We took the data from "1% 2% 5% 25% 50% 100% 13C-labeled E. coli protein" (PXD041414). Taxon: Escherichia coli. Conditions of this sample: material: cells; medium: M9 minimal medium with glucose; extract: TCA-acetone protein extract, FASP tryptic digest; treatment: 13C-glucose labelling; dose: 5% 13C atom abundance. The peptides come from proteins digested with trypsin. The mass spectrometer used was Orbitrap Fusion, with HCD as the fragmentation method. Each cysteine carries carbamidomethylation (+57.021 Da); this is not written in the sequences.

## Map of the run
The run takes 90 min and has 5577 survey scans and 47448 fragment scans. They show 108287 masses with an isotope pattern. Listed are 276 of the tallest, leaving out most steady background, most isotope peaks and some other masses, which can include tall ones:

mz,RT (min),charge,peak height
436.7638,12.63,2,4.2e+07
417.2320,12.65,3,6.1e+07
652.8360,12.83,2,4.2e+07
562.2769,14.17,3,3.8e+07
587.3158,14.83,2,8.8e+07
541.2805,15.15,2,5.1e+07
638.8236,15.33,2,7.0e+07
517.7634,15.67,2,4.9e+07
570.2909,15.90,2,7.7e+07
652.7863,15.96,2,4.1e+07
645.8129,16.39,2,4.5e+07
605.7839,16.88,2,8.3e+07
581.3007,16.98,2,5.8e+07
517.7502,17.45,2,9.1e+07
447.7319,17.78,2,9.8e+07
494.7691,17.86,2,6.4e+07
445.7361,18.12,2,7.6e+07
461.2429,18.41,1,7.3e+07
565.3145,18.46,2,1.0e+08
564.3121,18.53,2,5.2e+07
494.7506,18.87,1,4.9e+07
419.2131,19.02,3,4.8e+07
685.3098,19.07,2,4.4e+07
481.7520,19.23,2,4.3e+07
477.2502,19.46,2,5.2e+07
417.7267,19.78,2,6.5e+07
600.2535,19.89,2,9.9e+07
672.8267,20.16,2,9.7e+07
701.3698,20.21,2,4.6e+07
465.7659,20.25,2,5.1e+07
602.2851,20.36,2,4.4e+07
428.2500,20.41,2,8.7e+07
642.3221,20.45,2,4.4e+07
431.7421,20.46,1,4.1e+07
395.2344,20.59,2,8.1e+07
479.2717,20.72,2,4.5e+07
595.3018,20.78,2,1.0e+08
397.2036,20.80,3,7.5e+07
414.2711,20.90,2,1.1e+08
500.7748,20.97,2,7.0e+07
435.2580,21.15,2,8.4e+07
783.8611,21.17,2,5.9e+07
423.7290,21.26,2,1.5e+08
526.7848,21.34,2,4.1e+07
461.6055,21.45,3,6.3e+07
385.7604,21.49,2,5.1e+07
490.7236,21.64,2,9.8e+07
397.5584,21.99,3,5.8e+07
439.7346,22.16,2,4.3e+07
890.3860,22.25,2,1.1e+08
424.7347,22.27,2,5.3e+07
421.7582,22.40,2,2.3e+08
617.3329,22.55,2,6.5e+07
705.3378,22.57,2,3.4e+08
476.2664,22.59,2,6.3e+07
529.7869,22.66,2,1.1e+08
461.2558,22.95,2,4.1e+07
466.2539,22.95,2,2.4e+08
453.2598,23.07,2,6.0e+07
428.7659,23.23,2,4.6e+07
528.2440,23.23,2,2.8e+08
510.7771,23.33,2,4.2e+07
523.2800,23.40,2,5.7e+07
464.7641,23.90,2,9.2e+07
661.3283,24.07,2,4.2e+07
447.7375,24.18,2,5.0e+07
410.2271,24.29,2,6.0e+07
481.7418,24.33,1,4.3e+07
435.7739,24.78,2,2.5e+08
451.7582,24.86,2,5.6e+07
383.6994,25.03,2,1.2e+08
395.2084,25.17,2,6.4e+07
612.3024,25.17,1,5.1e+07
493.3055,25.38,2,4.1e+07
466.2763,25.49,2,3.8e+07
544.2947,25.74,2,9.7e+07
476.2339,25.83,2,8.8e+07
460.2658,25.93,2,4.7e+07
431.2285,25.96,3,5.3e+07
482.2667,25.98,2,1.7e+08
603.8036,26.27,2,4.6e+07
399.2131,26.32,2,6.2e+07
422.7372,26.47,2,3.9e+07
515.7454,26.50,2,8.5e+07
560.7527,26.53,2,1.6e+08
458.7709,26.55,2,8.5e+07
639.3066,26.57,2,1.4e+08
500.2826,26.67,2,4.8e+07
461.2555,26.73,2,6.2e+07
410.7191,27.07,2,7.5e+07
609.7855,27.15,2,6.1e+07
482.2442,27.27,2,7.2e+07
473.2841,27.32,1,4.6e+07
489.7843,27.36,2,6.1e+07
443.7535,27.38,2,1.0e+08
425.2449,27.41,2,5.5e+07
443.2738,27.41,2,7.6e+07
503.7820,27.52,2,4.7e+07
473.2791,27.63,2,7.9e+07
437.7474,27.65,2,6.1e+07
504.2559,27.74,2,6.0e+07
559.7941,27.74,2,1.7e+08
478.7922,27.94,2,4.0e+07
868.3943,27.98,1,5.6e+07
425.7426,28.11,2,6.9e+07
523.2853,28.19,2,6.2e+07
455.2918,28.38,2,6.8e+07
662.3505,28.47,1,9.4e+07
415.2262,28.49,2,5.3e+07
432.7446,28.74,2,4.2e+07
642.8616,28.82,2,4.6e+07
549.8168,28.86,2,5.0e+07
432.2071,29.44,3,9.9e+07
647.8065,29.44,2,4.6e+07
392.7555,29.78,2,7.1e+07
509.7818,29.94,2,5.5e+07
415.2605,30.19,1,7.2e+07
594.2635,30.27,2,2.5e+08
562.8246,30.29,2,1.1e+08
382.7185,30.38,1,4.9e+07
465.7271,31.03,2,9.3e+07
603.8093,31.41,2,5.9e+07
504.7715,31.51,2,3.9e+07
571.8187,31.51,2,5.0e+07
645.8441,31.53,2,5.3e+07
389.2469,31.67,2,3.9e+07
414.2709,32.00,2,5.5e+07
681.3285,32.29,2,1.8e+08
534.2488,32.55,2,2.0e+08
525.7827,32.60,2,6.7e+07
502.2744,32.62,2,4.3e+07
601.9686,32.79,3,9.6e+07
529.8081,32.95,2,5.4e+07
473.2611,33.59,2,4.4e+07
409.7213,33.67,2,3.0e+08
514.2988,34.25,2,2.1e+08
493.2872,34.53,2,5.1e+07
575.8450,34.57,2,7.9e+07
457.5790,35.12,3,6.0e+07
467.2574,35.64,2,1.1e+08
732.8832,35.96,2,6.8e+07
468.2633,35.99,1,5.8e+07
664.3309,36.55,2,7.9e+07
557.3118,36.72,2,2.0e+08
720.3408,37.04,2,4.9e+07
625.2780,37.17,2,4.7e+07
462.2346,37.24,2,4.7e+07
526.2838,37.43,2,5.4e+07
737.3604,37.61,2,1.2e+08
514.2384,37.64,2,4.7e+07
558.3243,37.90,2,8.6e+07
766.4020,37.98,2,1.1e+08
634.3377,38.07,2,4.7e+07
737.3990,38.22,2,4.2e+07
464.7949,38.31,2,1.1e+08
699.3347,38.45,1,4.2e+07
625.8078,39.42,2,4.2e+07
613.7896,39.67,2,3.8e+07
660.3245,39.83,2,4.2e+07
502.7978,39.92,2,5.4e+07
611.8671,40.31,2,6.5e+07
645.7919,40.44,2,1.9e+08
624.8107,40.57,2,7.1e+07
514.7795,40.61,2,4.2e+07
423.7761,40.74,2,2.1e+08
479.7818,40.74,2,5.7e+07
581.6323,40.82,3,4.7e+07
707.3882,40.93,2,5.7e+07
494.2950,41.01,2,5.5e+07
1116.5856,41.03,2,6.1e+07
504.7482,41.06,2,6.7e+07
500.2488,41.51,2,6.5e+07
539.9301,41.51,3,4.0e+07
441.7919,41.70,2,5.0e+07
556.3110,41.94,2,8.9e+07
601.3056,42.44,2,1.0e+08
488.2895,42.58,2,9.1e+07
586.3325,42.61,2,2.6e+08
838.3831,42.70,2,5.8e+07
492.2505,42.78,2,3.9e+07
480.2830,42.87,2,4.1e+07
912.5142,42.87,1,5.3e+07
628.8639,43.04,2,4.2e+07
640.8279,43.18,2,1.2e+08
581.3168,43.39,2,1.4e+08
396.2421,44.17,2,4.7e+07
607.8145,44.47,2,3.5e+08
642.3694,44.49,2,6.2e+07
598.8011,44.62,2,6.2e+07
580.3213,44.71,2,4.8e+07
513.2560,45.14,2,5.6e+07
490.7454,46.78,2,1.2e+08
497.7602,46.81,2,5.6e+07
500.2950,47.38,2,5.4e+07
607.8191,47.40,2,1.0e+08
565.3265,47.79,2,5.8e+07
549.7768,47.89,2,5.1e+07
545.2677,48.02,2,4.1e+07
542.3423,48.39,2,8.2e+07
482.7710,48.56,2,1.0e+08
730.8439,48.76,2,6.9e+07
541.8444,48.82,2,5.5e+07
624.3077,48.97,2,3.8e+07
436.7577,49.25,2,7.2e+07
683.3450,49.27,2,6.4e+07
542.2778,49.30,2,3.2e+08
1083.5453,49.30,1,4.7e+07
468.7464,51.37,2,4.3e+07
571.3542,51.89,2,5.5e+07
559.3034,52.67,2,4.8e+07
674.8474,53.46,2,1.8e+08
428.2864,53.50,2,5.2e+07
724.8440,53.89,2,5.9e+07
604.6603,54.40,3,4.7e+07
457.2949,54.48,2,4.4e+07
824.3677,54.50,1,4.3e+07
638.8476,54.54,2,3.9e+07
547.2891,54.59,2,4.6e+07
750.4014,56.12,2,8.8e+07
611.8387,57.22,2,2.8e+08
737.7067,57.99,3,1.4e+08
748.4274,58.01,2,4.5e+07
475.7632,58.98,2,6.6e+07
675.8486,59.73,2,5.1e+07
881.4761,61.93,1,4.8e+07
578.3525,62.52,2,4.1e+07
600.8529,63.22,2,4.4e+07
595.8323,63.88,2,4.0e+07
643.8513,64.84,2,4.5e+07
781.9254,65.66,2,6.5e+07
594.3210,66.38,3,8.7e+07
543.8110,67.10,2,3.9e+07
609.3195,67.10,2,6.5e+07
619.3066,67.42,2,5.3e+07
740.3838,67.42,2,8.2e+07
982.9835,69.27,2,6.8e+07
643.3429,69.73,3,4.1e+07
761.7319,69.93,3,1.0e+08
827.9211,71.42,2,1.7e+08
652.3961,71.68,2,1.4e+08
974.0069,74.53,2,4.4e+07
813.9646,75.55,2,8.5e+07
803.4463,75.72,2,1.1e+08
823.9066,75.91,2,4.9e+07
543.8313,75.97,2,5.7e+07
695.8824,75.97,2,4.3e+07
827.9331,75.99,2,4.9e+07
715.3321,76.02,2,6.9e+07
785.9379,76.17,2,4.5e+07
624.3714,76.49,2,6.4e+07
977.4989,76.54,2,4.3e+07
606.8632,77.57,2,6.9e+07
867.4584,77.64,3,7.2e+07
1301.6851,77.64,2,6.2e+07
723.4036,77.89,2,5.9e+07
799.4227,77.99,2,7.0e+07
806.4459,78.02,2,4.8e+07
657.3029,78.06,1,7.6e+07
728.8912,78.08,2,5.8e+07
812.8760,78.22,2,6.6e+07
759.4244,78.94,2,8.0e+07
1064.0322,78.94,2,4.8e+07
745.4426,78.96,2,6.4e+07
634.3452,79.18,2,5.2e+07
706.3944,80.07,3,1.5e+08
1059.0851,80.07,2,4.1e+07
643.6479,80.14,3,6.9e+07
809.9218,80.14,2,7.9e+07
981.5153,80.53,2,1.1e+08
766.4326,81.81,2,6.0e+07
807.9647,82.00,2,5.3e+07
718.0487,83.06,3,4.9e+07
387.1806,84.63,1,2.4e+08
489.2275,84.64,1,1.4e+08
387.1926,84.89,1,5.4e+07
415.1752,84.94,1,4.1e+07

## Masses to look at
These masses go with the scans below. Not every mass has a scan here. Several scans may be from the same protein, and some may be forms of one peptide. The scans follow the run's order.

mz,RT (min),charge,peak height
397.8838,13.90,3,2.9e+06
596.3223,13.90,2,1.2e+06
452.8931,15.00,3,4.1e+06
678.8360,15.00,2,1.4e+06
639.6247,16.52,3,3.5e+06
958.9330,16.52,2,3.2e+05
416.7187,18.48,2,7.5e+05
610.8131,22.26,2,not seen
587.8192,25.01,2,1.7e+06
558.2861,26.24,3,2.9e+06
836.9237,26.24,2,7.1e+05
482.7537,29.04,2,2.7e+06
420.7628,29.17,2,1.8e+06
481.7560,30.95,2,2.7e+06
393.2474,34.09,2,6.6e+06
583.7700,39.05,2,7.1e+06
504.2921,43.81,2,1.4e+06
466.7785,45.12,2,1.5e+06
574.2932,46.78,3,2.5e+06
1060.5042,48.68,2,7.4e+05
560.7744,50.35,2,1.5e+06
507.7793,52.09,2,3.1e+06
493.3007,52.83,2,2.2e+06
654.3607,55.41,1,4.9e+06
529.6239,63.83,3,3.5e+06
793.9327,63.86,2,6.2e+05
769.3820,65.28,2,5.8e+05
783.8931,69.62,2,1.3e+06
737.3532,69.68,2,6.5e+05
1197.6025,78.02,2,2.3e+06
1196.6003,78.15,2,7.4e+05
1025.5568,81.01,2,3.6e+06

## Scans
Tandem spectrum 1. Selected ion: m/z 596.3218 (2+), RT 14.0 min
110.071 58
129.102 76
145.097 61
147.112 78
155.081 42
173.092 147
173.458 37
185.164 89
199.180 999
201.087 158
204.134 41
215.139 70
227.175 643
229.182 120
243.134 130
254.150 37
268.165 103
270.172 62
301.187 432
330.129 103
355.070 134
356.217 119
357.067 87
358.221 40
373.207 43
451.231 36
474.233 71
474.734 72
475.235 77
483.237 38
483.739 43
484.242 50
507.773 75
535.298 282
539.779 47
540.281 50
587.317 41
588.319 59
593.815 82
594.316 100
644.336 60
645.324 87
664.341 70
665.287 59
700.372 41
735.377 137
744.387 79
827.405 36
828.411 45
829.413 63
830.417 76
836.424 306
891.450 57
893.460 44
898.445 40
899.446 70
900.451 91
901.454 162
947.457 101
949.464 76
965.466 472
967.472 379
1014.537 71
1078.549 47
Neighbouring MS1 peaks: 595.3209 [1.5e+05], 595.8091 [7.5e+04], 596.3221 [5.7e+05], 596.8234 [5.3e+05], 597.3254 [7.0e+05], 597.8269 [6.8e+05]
Candidate: LLETAEPHPGK
Chance of being right: 99%
From: Glutamate synthase [NADPH] large chain (gltB, P09831)
Peak annotations: imm H at 110.07, y1-H2O at 129.10, TA-CO internal at 145.10, y1 at 147.11, PG internal at 155.08, TA internal at 173.09, a2 at 199.18, AE internal at 201.09, y2 at 204.13, LE-CO internal at 215.14, b2 at 227.18, LE internal at 243.13, y3 at 301.19, b3 at 356.22, y9-H2O 2+ at 474.23, y9-H2O 2+ M+1 at 474.73, y9-H2O 2+ M+2 at 475.24, y9 2+ at 483.24, y9 2+ M+1 at 483.74, y9 2+ M+2 at 484.24, y5 at 535.30, y10 2+ at 539.78, y10 2+ M+1 at 540.28, p-H2O 2+ at 587.32, y6 at 664.34, y7 at 735.38, y8 at 836.42, b8 at 891.45, y9-H2O at 947.46, y9 at 965.47, y10 at 1078.55

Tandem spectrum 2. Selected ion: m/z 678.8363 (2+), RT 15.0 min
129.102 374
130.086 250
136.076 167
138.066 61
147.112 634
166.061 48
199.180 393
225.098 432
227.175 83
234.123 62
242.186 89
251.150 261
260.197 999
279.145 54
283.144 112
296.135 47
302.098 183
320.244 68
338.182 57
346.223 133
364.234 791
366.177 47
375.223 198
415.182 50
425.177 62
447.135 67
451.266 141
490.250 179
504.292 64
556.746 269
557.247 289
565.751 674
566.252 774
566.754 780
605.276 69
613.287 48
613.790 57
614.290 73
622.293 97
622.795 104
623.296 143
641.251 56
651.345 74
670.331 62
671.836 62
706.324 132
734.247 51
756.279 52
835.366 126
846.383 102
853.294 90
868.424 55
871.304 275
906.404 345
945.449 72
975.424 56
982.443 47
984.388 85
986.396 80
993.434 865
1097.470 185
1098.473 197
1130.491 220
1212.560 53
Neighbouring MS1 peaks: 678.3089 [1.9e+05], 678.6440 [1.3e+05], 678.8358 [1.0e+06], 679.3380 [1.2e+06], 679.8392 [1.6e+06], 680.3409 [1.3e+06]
Candidate: ILHSAETDDDLK
Chance of being right: 99%
From: Glutamate synthase [NADPH] large chain (gltB, P09831)
Peak annotations: y1-H2O at 129.10, y1-NH3 at 130.09, y1 at 147.11, a2 at 199.18, HS internal at 225.10, b2 at 227.18, y2-H2O at 242.19, LH internal at 251.15, y2 at 260.20, HSA internal at 296.14, LHS internal at 338.18, b3-H2O at 346.22, b3 at 364.23, y3 at 375.22, HSAE internal at 425.18, TDDD internal at 447.14, b4 at 451.27, y4 at 490.25, b5-H2O at 504.29, y10-H2O 2+ at 556.75, y10-H2O 2+ M+1 at 557.25, y10 2+ at 565.75, y10 2+ M+1 at 566.25, y10 2+ M+2 at 566.75, y5 at 605.28, y11-H2O 2+ at 613.29, y11-H2O 2+ M+1 at 613.79, y11-H2O 2+ M+2 at 614.29, y11 2+ at 622.29, y11 2+ M+1 at 622.80, y11 2+ M+2 at 623.30, b6 at 651.35, y6 at 706.32, y7 at 835.37, y8 at 906.40, y9-H2O at 975.42, b9 at 982.44, y9 at 993.43, b10 at 1097.47, b10 M+1 at 1098.47, y10 at 1130.49

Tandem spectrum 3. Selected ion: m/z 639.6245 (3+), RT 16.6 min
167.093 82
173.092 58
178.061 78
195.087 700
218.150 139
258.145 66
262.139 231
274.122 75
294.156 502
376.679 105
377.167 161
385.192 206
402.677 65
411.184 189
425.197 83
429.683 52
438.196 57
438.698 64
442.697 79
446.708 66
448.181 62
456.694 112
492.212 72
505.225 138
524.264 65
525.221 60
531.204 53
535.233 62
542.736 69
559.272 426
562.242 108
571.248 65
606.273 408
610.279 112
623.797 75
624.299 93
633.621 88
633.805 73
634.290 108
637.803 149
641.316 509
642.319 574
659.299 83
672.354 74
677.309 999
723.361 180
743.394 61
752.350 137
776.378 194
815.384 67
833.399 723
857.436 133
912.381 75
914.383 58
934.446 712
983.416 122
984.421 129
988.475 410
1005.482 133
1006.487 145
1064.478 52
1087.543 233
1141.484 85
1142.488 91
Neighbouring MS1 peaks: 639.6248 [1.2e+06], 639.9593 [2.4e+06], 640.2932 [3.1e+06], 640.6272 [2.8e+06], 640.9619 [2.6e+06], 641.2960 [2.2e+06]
Candidate: ICHLNNCATGVATQDDK
Chance of being right: 99%
From: Glutamate synthase [NADPH] large chain (gltB, P09831)
Peak annotations: AT internal at 173.09, TGV internal at 258.15, y2 at 262.14, b2 at 274.12, b6 2+ at 376.68, y3 at 377.17, b3 at 411.18, b7-NH3 2+ at 448.18, b7 2+ at 456.69, b8 2+ at 492.21, y4 at 505.23, b4 at 524.26, CHLN internal at 525.22, b9 2+ at 542.74, b10-H2O 2+ at 562.24, b10 2+ at 571.25, y5 at 606.27, p-H2O 3+ at 633.62, y6-H2O at 659.30, y6 at 677.31, b6 at 752.35, y7 at 776.38, y8-H2O at 815.38, y8 at 833.40, b7 at 912.38, y9 at 934.45, b8 at 983.42, b8 M+1 at 984.42, y10 at 1005.48, y10 M+1 at 1006.49, b10 at 1141.48, b10 M+1 at 1142.49

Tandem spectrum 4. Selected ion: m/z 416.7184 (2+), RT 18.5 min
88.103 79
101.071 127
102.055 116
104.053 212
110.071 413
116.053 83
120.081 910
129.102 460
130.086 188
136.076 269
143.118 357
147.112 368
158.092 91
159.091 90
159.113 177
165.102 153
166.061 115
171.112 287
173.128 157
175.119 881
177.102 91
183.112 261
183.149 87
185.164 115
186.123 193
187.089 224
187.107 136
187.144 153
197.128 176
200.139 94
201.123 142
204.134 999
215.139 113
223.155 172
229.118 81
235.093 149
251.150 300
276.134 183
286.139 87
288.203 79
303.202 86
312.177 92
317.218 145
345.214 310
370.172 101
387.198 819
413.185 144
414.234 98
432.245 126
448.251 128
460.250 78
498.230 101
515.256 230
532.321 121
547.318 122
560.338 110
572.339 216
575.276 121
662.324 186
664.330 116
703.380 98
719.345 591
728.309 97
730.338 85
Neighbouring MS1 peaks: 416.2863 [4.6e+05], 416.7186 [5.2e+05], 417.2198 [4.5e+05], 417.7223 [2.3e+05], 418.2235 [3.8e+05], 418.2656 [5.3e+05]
Candidate: LGFQPDR
Chance of being right: 99%
From: Alanine racemase, catabolic (dadX, Q8X4I9)
Peak annotations: imm Q at 101.07, imm F at 120.08, a2 at 143.12, y1-NH3 at 158.09, b2 at 171.11, y1 at 175.12, y3-NH3 at 370.17, y3 at 387.20, y4-NH3 at 498.23, y4 at 515.26, y5 at 662.32, y6 at 719.35

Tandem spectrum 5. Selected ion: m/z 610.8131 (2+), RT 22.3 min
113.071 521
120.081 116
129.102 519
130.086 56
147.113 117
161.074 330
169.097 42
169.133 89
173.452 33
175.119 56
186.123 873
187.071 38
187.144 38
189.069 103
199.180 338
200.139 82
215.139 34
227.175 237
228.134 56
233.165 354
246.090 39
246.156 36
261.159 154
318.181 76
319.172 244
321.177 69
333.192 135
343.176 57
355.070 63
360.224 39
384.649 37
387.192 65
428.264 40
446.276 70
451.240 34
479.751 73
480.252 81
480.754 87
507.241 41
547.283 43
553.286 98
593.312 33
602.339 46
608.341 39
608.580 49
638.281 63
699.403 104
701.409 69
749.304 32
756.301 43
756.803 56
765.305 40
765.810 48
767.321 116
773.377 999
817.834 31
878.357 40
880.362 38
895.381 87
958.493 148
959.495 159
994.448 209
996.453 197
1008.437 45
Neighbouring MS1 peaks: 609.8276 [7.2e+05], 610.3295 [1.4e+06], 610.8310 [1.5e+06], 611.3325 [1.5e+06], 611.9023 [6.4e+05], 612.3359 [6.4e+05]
Candidate: IIVQEMGESSK
Chance of being right: 99%
From: Uncharacterized protein YggN (yggN, P0ADT1)
Peak annotations: y1-H2O at 129.10, y1-NH3 at 130.09, y1 at 147.11, a2 at 199.18, b2 at 227.18, y3 at 321.18, y5 at 507.24, y6 at 638.28, y7 at 767.32, y8-NH3 at 878.36, y8 at 895.38, y9 at 994.45
Likely also present: LFGKPEIDGSR [z=2] - y1 at 175.12, b2 at 261.16, b3 at 318.18, y3 at 319.17, b4 at 446.28, y5 at 547.28, y7 at 773.38, y9 at 958.49

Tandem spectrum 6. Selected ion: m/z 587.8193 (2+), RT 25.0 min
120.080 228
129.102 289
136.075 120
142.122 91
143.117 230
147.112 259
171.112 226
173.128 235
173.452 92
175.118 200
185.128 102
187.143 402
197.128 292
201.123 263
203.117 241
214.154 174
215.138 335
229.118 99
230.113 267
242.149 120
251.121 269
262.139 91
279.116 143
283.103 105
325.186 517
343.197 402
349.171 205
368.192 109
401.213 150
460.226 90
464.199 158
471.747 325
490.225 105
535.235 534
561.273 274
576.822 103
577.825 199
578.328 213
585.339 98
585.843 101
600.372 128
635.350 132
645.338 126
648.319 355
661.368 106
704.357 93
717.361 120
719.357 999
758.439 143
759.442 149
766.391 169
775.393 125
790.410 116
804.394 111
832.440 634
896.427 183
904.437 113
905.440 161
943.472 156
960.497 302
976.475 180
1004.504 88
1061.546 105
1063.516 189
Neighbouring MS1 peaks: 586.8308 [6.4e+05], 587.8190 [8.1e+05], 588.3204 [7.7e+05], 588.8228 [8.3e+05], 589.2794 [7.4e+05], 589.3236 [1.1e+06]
Candidate: LTQIAIADSDK
Chance of being right: 99%
From: Periplasmic pH-dependent serine endoprotease DegQ (degQ, P39099)
Peak annotations: y1-H2O at 129.10, y1 at 147.11, IA internal at 185.13, a2 at 187.14, b2-H2O at 197.13, QI-CO internal at 214.15, b2 at 215.14, TQ internal at 230.11, QI internal at 242.15, y2 at 262.14, b3-H2O at 325.19, b3 at 343.20, y3 at 349.17, y4 at 464.20, y9-H2O 2+ at 471.75, y5 at 535.24, y6 at 648.32, y7 at 719.36, y8 at 832.44, y9-NH3 at 943.47, y9 at 960.50, y10 at 1061.55

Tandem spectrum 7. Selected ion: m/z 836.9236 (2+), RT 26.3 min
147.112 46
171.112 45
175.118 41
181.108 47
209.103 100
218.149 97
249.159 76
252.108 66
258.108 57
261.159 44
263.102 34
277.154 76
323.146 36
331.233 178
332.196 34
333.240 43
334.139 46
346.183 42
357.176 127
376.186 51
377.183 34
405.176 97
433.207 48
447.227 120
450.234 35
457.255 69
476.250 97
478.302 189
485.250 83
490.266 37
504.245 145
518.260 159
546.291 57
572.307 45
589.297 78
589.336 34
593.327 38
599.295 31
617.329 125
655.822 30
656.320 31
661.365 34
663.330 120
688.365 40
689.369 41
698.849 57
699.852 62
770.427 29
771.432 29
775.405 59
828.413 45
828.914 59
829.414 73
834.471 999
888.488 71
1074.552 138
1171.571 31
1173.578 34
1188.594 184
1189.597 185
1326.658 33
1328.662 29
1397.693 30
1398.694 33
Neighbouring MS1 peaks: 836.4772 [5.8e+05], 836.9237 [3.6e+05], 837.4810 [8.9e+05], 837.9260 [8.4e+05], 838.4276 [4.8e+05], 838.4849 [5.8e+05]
Candidate: YLAHNGEINTITGNR
Chance of being right: 99%
From: Glutamate synthase [NADPH] large chain (gltB, P09831)
Peak annotations: y1 at 175.12, a2 at 249.16, b2 at 277.15, AHN internal at 323.15, y3 at 346.18, EIN internal at 357.18, y4 at 447.23, a4 at 457.26, b4 at 485.25, b5 at 599.30, b12-NH3 2+ at 655.82, b6 at 656.32, y6 at 661.37, y12 2+ at 663.33, y13 2+ at 698.85, y7 at 775.41, p-NH3 2+ at 828.41, p-NH3 2+ M+1 at 828.91, p-NH3 2+ M+2 at 829.41, y8 at 888.49, y10 at 1074.55, y11-NH3 at 1171.57, y11 at 1188.59, y11 M+1 at 1189.60

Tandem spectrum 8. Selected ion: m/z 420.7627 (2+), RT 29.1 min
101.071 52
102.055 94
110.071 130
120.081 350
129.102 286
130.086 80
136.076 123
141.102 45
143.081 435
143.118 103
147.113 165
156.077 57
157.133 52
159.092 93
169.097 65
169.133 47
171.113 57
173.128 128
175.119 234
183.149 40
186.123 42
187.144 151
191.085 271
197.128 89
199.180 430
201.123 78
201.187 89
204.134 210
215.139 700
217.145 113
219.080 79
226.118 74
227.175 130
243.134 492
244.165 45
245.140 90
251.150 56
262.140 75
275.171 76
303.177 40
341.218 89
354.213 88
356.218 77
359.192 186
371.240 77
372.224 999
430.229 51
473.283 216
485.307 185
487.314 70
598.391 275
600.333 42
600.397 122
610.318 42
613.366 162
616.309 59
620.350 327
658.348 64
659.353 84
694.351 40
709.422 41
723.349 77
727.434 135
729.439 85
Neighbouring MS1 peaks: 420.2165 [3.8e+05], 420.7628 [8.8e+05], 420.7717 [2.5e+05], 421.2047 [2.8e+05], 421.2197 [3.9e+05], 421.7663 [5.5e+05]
Candidate: LEILPAGK
Chance of being right: 99%
From: Tail-specific protease (prc, P23865)
Peak annotations: imm E at 102.06, y1-H2O at 129.10, y1-NH3 at 130.09, y1 at 147.11, y2-H2O at 186.12, y2 at 204.13, a2 at 215.14, PAG internal at 226.12, b2 at 243.13, y3 at 275.17, y4-H2O at 354.21, b3 at 356.22, y4 at 372.22, y5 at 485.31, y6 at 598.39, y7-H2O at 709.42, y7 at 727.43

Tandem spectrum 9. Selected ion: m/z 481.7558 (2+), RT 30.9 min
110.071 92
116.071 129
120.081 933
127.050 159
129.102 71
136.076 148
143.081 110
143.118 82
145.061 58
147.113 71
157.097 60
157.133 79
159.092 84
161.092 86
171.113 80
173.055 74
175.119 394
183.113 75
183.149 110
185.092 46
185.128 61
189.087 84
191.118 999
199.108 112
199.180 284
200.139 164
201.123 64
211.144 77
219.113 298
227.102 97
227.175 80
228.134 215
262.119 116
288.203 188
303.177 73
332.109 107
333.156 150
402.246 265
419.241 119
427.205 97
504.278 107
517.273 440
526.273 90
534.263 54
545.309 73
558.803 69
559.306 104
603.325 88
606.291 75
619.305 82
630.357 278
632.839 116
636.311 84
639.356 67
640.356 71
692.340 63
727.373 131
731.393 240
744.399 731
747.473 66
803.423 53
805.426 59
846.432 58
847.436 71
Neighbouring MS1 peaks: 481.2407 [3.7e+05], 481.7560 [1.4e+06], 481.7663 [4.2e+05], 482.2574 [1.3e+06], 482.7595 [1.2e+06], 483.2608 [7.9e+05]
Candidate: AFNLDVQR
Chance of being right: 99%
From: Periplasmic pH-dependent serine endoprotease DegQ (degQ, P39099)
Peak annotations: imm F at 120.08, y1 at 175.12, a2 at 191.12, NL-CO internal at 200.14, b2 at 219.11, NL internal at 228.13, FN internal at 262.12, y2 at 303.18, b3 at 333.16, y3 at 402.25, y4 at 517.27, y5 at 630.36, y6-NH3 at 727.37, y6 at 744.40

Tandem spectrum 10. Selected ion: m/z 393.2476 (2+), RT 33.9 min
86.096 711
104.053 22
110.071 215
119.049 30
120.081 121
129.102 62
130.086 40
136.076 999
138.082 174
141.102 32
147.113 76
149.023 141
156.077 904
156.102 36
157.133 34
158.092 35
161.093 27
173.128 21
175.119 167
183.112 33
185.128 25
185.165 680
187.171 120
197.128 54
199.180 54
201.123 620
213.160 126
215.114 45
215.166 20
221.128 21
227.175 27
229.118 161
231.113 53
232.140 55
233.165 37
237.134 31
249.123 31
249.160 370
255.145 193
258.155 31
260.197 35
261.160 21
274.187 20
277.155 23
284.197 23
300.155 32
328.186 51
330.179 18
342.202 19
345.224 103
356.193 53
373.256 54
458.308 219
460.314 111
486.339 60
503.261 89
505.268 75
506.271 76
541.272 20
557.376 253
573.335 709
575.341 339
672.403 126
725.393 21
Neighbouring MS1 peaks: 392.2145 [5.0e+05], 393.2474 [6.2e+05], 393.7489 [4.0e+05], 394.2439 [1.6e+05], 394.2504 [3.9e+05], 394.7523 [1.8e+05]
Candidate: LVDLIGR
Chance of being right: 70%
Alternative assignments: IVDIIGR (25%)
Mass alone cannot separate the I and L versions.
From: Glutamate synthase [NADPH] large chain (gltB, P09831)
Peak annotations (top candidate): imm L/I at 86.10, y1-NH3 at 158.09, y1 at 175.12, a2 at 185.17, b2 at 213.16, y2-NH3 at 215.11, y2 at 232.14, LIG internal at 284.20, b3 at 328.19, DLI internal at 342.20, y3 at 345.22, y4 at 458.31, y5 at 573.34, y6 at 672.40

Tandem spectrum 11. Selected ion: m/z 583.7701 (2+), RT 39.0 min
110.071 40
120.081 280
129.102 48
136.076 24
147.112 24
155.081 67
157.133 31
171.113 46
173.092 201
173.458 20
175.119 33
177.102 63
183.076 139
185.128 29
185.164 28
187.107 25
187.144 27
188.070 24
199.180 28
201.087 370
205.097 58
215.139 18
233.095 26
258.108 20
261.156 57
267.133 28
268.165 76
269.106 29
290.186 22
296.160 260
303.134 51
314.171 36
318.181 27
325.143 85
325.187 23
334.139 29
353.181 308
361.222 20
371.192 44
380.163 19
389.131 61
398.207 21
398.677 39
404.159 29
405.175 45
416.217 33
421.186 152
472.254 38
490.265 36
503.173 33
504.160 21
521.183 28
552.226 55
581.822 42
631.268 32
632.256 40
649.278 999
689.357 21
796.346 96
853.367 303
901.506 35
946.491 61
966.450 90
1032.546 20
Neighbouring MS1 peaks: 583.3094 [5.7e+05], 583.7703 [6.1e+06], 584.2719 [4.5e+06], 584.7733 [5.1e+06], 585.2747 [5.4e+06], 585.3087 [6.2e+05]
Candidate: EALGFPMCNK
Chance of being right: 99%
From: Glycine--tRNA ligase alpha subunit (glyQ, P67026)
Peak annotations: imm F at 120.08, y1-H2O at 129.10, y1 at 147.11, AL-CO internal at 157.13, LG internal at 171.11, a2 at 173.09, GF-CO internal at 177.10, b2-H2O at 183.08, AL internal at 185.13, b2 at 201.09, GF internal at 205.10, y2 at 261.16, b3-H2O at 296.16, b3 at 314.17, LGF internal at 318.18, y5 2+ at 325.14, b4-H2O at 353.18, b4 at 371.19, PMC internal at 389.13, y6 2+ at 398.68, y3-NH3 at 404.16, y3 at 421.19, PMCN internal at 503.17, y4 at 552.23, y5-NH3 at 632.26, y5 at 649.28, y6 at 796.35, y7 at 853.37, y8 at 966.45

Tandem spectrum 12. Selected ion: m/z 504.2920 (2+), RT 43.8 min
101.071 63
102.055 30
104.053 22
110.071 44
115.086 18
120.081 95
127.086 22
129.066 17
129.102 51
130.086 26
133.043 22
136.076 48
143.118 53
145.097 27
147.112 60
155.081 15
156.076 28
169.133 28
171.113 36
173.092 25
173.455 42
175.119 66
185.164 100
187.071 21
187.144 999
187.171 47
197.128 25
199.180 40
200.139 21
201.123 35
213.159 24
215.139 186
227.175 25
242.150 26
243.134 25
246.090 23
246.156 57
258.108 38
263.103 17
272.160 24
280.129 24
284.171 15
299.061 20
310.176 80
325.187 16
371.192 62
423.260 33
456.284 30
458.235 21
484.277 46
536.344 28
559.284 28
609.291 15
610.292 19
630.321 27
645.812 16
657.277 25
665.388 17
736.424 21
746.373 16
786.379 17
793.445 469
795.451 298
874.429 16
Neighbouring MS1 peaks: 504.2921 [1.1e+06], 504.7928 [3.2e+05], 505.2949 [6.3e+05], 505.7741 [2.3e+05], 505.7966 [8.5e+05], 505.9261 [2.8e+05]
Candidate: TLGAELLYK
Chance of being right: 99%
From: Protein YjdN (yjdN, P16681)
Peak annotations: GA-CO internal at 101.07, imm E at 102.06, GA internal at 129.07, y1-H2O at 129.10, y1-NH3 at 130.09, imm Y at 136.08, LG-CO internal at 143.12, y1 at 147.11, LG internal at 171.11, a2 at 187.14, b2-H2O at 197.13, LL-CO internal at 199.18, b2 at 215.14, LL internal at 227.18, LGA internal at 242.15, EL internal at 243.13, GAE internal at 258.11, b3 at 272.16, y2 at 310.18, b4-H2O at 325.19, LGAE internal at 371.19, y3 at 423.26, y4 at 536.34, y5 at 665.39, y6 at 736.42, y7 at 793.45

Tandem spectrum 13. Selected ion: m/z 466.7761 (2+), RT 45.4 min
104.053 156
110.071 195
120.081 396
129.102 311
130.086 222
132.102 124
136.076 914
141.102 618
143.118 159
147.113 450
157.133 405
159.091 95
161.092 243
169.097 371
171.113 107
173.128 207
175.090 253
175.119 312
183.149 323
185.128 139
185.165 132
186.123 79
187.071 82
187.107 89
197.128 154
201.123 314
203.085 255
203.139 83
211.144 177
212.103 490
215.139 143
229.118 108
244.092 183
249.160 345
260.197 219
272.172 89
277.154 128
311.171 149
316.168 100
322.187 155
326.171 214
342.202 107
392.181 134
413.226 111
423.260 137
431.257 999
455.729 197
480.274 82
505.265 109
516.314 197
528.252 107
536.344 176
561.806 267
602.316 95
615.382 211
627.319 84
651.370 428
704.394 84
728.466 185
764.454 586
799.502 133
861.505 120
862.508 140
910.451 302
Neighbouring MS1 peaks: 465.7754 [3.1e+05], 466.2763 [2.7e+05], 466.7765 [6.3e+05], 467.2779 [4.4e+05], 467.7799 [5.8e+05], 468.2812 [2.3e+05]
Candidate: APLDIYLK
Chance of being right: 99%
From: Alanine racemase, catabolic (dadX, Q8X4I9)
Peak annotations: y1-H2O at 129.10, y1-NH3 at 130.09, imm Y at 136.08, a2 at 141.10, y1 at 147.11, b2 at 169.10, y2 at 260.20, PLD internal at 326.17, LDI internal at 342.20, DIY internal at 392.18, y3 at 423.26, y7 2+ at 431.26, LDIY internal at 505.27, y4 at 536.34, PLDIY internal at 602.32, y5 at 651.37, y6 at 764.45, y7 at 861.51

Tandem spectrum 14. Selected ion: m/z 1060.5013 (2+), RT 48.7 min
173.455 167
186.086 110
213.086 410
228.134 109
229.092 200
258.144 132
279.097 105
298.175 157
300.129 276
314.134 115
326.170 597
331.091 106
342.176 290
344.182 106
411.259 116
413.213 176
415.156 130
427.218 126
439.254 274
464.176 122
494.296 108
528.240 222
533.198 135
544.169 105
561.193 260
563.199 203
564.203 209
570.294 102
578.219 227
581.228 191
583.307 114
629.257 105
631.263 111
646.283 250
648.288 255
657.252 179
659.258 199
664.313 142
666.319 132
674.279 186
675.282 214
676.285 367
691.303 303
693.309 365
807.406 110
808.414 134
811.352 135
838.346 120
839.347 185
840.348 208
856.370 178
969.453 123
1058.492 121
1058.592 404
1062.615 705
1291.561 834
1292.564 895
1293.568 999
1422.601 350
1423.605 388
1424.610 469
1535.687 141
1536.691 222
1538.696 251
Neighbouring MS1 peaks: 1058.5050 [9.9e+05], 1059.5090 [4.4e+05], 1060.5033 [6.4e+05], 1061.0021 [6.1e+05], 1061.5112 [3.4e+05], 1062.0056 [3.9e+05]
Candidate: GVTPDIIMPTGNEETETGEK as its M+2 isotope
Chance of being right: 80%
Alternative assignments: something else (20%)
From: Tail-specific protease (prc, P23865), if the peptide is right
Peak annotations: b3 at 258.14, b6 at 583.31, y12 2+ at 646.28, y6 at 664.31, y12 at 1291.56, y12 M+1 at 1292.56, y12 M+2 at 1293.57, y13 at 1422.60, y13 M+1 at 1423.61, y13 M+2 at 1424.61, y14 at 1535.69, y14 M+1 at 1536.69, b15-NH3 at 1538.70

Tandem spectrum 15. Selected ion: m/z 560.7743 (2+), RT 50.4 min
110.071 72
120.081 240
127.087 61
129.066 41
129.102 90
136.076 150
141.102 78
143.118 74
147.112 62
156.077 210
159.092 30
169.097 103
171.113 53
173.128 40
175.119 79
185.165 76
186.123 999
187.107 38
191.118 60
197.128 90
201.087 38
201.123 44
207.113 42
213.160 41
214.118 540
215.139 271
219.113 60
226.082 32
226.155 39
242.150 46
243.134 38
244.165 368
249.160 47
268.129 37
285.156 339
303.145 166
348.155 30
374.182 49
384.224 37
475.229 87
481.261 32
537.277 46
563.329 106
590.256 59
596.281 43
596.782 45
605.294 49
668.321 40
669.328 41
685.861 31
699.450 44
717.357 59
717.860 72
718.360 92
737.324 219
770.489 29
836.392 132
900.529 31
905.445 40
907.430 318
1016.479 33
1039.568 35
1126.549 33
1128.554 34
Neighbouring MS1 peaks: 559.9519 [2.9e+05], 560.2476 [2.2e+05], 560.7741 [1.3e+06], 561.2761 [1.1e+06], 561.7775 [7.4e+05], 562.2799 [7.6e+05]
Candidate: NVAVFDTAFH
Chance of being right: 99%
From: Acetate kinase (ackA, P0A6A5)
Peak annotations: imm H at 110.07, imm F at 120.08, VA-CO internal at 143.12, y1 at 156.08, VA internal at 171.11, a2 at 186.12, AF-CO internal at 191.12, b2 at 214.12, AF internal at 219.11, b3-NH3 at 268.13, b3 at 285.16, y2 at 303.15, y3 at 374.18, b4 at 384.22, y4 at 475.23, y5 at 590.26, y6 at 737.32, y7 at 836.39, y8 at 907.43

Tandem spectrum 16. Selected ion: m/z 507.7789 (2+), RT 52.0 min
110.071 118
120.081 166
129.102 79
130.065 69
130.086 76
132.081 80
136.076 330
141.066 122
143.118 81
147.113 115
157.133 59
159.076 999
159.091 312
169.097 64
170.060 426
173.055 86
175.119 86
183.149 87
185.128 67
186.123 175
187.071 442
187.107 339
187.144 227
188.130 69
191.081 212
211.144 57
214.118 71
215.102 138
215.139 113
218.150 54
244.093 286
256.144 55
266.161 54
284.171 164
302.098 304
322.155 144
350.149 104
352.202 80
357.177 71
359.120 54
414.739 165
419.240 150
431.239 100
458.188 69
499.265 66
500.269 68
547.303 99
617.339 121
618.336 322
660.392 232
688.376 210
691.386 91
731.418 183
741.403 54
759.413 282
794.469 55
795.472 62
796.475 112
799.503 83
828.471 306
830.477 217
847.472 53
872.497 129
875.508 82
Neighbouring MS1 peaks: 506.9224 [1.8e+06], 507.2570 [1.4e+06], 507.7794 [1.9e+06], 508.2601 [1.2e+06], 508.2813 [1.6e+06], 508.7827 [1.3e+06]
Candidate: WPLAQPFR
Chance of being right: 99%
From: Glutamate synthase [NADPH] large chain (gltB, P09831)
Peak annotations: imm F at 120.08, imm W at 159.09, y1 at 175.12, a2 at 256.14, y7 2+ at 414.74, y3 at 419.24, p-NH3 2+ at 499.27, y4 at 547.30, y5 at 618.34, y6 at 731.42, y7 at 828.47

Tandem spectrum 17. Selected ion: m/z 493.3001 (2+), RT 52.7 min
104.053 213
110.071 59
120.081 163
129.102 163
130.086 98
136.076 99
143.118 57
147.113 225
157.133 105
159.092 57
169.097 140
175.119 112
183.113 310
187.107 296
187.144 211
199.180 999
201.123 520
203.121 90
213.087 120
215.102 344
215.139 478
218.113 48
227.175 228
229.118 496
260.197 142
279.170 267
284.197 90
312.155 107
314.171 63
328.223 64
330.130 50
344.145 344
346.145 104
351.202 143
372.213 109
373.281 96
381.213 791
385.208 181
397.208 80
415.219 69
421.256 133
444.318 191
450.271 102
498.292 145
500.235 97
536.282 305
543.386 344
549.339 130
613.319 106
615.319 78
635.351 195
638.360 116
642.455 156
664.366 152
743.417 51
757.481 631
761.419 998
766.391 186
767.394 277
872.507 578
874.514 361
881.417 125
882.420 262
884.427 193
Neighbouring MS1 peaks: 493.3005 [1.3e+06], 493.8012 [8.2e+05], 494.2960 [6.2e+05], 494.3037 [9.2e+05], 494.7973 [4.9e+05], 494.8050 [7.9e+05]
Candidate: LDDVVALIK
Chance of being right: 99%
From: Tail-specific protease (prc, P23865)
Peak annotations: y1-H2O at 129.10, y1-NH3 at 130.09, y1 at 147.11, a2 at 201.12, b2 at 229.12, y2 at 260.20, VAL internal at 284.20, DVV internal at 314.17, DDV internal at 330.13, b3 at 344.15, y3 at 373.28, DVVA internal at 385.21, y4 at 444.32, y5 at 543.39, b6 at 613.32, y6 at 642.46, y7 at 757.48, y8 at 872.51

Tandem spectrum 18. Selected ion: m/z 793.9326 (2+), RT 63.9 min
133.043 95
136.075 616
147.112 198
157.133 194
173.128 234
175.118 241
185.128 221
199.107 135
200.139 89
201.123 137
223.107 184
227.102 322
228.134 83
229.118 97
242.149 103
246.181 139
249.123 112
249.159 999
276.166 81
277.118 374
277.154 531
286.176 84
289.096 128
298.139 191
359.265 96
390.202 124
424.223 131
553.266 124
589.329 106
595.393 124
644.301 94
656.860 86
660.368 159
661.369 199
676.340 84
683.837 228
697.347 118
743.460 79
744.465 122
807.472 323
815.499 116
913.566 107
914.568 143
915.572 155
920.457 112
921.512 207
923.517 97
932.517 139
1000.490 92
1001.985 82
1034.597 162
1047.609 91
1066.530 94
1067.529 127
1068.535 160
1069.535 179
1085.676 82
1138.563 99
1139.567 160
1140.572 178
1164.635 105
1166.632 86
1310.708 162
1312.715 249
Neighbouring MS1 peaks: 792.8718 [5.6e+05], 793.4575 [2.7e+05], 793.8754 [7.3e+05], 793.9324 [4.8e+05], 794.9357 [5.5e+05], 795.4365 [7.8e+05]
Candidate: YIFELNPDHVLVK
Chance of being right: 99%
From: Chaperone protein HtpG (htpG, P0A6Z5)
Peak annotations: imm Y at 136.08, y1 at 147.11, y2 at 246.18, a2 at 249.16, b2 at 277.15, y3 at 359.27, IFE internal at 390.20, b3 at 424.22, b4 at 553.27, y5 at 595.39, PDHVLV internal at 661.37, y7 at 807.47, y8 at 921.51, y9 at 1034.60, y11 at 1310.71

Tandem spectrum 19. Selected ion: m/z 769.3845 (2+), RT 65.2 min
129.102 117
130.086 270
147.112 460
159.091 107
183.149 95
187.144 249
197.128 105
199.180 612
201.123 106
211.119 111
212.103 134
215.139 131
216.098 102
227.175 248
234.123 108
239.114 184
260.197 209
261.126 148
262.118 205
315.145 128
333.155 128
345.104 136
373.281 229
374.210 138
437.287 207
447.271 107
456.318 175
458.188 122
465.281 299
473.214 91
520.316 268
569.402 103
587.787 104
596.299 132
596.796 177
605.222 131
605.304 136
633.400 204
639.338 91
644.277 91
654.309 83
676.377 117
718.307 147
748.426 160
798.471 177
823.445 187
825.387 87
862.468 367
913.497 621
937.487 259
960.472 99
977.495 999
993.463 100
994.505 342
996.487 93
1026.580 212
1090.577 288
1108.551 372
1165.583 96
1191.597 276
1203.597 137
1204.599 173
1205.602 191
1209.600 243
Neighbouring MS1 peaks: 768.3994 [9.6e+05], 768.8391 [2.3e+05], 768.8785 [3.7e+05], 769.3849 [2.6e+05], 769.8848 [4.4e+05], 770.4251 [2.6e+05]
Candidate: unknown

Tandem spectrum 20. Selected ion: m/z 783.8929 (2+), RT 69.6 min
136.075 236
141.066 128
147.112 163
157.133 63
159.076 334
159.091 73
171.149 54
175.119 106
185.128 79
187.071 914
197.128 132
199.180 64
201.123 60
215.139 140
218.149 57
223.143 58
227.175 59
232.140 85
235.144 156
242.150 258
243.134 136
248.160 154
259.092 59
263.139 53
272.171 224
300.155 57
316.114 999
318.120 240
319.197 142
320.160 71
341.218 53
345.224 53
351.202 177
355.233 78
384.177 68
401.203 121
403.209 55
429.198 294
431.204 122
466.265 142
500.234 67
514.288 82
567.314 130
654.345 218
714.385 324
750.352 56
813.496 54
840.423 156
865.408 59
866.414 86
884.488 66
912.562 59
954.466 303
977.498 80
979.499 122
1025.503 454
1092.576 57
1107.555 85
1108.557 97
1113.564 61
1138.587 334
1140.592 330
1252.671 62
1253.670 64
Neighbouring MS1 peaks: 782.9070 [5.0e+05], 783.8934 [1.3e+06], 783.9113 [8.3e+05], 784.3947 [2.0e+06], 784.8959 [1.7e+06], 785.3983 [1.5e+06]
Candidate: GEEILANWSTFATK
Chance of being right: 99%
From: Glutamate synthase [NADPH] large chain (gltB, P09831)
Peak annotations: y1 at 147.11, LA-CO internal at 157.13, a2 at 159.08, imm W at 159.09, LA internal at 185.13, b2 at 187.07, IL-CO internal at 199.18, EI-CO internal at 215.14, IL internal at 227.18, EI internal at 243.13, y2 at 248.16, EE internal at 259.09, b3 at 316.11, y3 at 319.20, TFA internal at 320.16, a4 at 401.20, b4 at 429.20, y4 at 466.27, y5 at 567.31, y6 at 654.35, y7 at 840.42, y8 at 954.47, y9 at 1025.50, y10 at 1138.59

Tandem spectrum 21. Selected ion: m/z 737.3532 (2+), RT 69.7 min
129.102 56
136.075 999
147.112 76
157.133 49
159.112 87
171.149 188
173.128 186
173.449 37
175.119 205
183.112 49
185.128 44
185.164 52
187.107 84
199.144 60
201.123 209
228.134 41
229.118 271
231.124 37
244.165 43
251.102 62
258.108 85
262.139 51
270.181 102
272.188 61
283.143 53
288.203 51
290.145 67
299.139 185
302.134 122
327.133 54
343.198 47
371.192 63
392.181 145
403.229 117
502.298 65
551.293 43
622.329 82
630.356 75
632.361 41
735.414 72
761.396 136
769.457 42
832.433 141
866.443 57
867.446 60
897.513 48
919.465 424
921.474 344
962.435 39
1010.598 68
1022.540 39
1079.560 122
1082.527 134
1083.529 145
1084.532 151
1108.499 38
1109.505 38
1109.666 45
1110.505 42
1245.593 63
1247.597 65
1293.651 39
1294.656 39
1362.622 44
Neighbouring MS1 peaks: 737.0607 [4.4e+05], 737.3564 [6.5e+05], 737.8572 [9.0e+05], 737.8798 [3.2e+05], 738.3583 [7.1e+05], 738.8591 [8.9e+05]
Candidate: LDYYSAMQVLDR
Chance of being right: 99%
From: Ferric enterobactin-binding periplasmic protein FepB (fepB, P0AEL6)
Peak annotations: imm Y at 136.08, y1 at 175.12, a2 at 201.12, QV internal at 228.13, b2 at 229.12, YS internal at 251.10, y2 at 290.15, YY-CO internal at 299.14, YY internal at 327.13, b3 at 392.18, y3 at 403.23, y4 at 502.30, y5 at 630.36, y6 at 761.40, y7 at 832.43, y8 at 919.47, y9 at 1082.53, y9 M+1 at 1083.53, y9 M+2 at 1084.53, y10 at 1245.59

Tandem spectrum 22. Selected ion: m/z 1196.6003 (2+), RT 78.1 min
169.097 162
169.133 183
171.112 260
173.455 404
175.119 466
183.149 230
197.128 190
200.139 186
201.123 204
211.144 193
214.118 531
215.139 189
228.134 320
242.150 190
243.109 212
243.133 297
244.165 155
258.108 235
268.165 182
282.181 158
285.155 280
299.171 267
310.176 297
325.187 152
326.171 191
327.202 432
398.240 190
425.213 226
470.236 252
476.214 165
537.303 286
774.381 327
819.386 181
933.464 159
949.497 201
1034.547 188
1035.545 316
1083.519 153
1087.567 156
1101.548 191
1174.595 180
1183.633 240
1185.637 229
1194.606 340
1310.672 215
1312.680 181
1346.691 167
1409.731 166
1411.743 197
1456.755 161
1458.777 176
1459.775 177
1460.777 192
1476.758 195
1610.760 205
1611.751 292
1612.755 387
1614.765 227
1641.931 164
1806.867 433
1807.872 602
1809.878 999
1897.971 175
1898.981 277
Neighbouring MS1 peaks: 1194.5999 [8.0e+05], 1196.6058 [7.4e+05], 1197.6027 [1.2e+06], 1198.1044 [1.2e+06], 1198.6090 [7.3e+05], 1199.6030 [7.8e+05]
Candidate: LEADKDFYVCSLSNLVNIYK as its M+1 isotope
Chance of being right: 70%
Alternative assignments: something else (30%)
From: Glutamate synthase [NADPH] large chain (gltB, P09831), if the peptide is right
Peak annotations: a2 at 215.14, b2 at 243.13, y2 at 310.18, y4 at 537.30, b7 at 819.39, y11 at 1310.67, y12 at 1409.73

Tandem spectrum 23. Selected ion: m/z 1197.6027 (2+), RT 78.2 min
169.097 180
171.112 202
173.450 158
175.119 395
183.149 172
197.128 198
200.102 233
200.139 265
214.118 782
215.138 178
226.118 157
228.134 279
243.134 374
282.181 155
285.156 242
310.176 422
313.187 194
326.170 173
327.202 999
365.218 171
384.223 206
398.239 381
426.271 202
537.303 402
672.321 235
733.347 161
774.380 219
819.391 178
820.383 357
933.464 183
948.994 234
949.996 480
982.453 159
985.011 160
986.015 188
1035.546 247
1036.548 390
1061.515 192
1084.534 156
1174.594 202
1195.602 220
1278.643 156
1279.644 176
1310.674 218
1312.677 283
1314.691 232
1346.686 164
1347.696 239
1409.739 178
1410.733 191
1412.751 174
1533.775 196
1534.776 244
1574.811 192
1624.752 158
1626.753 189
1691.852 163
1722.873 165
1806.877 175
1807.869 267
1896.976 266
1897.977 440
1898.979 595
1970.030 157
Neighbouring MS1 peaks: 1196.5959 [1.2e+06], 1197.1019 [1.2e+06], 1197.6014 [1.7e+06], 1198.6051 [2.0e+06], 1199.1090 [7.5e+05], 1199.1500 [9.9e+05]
Candidate: LEADKDFYVCSLSNLVNIYK as its M+3 isotope
Chance of being right: 90%
From: Glutamate synthase [NADPH] large chain (gltB, P09831)
Peak annotations: a2 at 215.14, b2 at 243.13, y2 at 310.18, y4 at 537.30, b6 at 672.32, b7 at 819.39, b8 at 982.45, y11 at 1310.67, y12 at 1409.74, y12 M+1 at 1410.73

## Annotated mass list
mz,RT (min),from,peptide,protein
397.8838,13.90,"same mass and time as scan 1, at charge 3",LLETAEPHPGK,gltB
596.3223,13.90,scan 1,LLETAEPHPGK,gltB
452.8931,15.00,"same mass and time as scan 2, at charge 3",ILHSAETDDDLK,gltB
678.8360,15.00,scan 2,ILHSAETDDDLK,gltB
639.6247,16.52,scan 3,ICHLNNCATGVATQDDK,gltB
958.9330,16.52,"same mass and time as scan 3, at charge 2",ICHLNNCATGVATQDDK,gltB
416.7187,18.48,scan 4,LGFQPDR,dadX
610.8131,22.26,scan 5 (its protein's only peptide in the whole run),IIVQEMGESSK,yggN (rests on one peptide)
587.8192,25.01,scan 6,LTQIAIADSDK,degQ
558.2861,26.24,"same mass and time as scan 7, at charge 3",YLAHNGEINTITGNR,gltB
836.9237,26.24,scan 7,YLAHNGEINTITGNR,gltB
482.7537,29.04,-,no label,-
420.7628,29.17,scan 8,LEILPAGK,prc
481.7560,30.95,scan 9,AFNLDVQR,degQ
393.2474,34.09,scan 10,LVDLIGR (I or L uncertain),gltB
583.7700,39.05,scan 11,EALGFPMCNK,glyQ
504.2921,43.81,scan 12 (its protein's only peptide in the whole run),TLGAELLYK,yjdN (rests on one peptide)
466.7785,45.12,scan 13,APLDIYLK,dadX
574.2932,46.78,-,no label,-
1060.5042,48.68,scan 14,GVTPDIIMPTGNEETETGEK as its M+2 isotope (uncertain),"prc, if the peptide is right"
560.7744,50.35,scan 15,NVAVFDTAFH,ackA
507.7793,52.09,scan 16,WPLAQPFR,gltB
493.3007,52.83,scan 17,LDDVVALIK,prc
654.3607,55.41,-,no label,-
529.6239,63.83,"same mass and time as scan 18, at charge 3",YIFELNPDHVLVK,htpG
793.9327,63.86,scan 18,YIFELNPDHVLVK,htpG
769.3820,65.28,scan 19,no label,-
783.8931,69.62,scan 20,GEEILANWSTFATK,gltB
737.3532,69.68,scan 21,LDYYSAMQVLDR,fepB
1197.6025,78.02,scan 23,LEADKDFYVCSLSNLVNIYK as its M+3 isotope,gltB
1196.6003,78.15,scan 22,LEADKDFYVCSLSNLVNIYK as its M+1 isotope (uncertain),"gltB, if the peptide is right"
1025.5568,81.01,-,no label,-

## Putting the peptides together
- Scans 1, 2, 3, 7, 10, 16, 20 and 23: 8 peptides of Glutamate synthase [NADPH] large chain (gltB, P09831). These scans cover residues 168-187, 226-248, 406-417, 1107-1123, 1159-1165, 1187-1197 and 1443-1456 of its 1486 residues. Scan 22 may belong here too.
- Scans 4 and 13: 2 peptides of Alanine racemase, catabolic (dadX, Q8X4I9). These scans cover residues 116-123 and 131-137 of its 356 residues.
- Scans 6 and 9: 2 peptides of Periplasmic pH-dependent serine endoprotease DegQ (degQ, P39099). These scans cover residues 151-161 and 283-290 of its 455 residues.
- Scans 8 and 17: 2 peptides of Tail-specific protease (prc, P23865). These scans cover residues 300-308 and 317-324 of its 682 residues. Scan 14 may belong here too.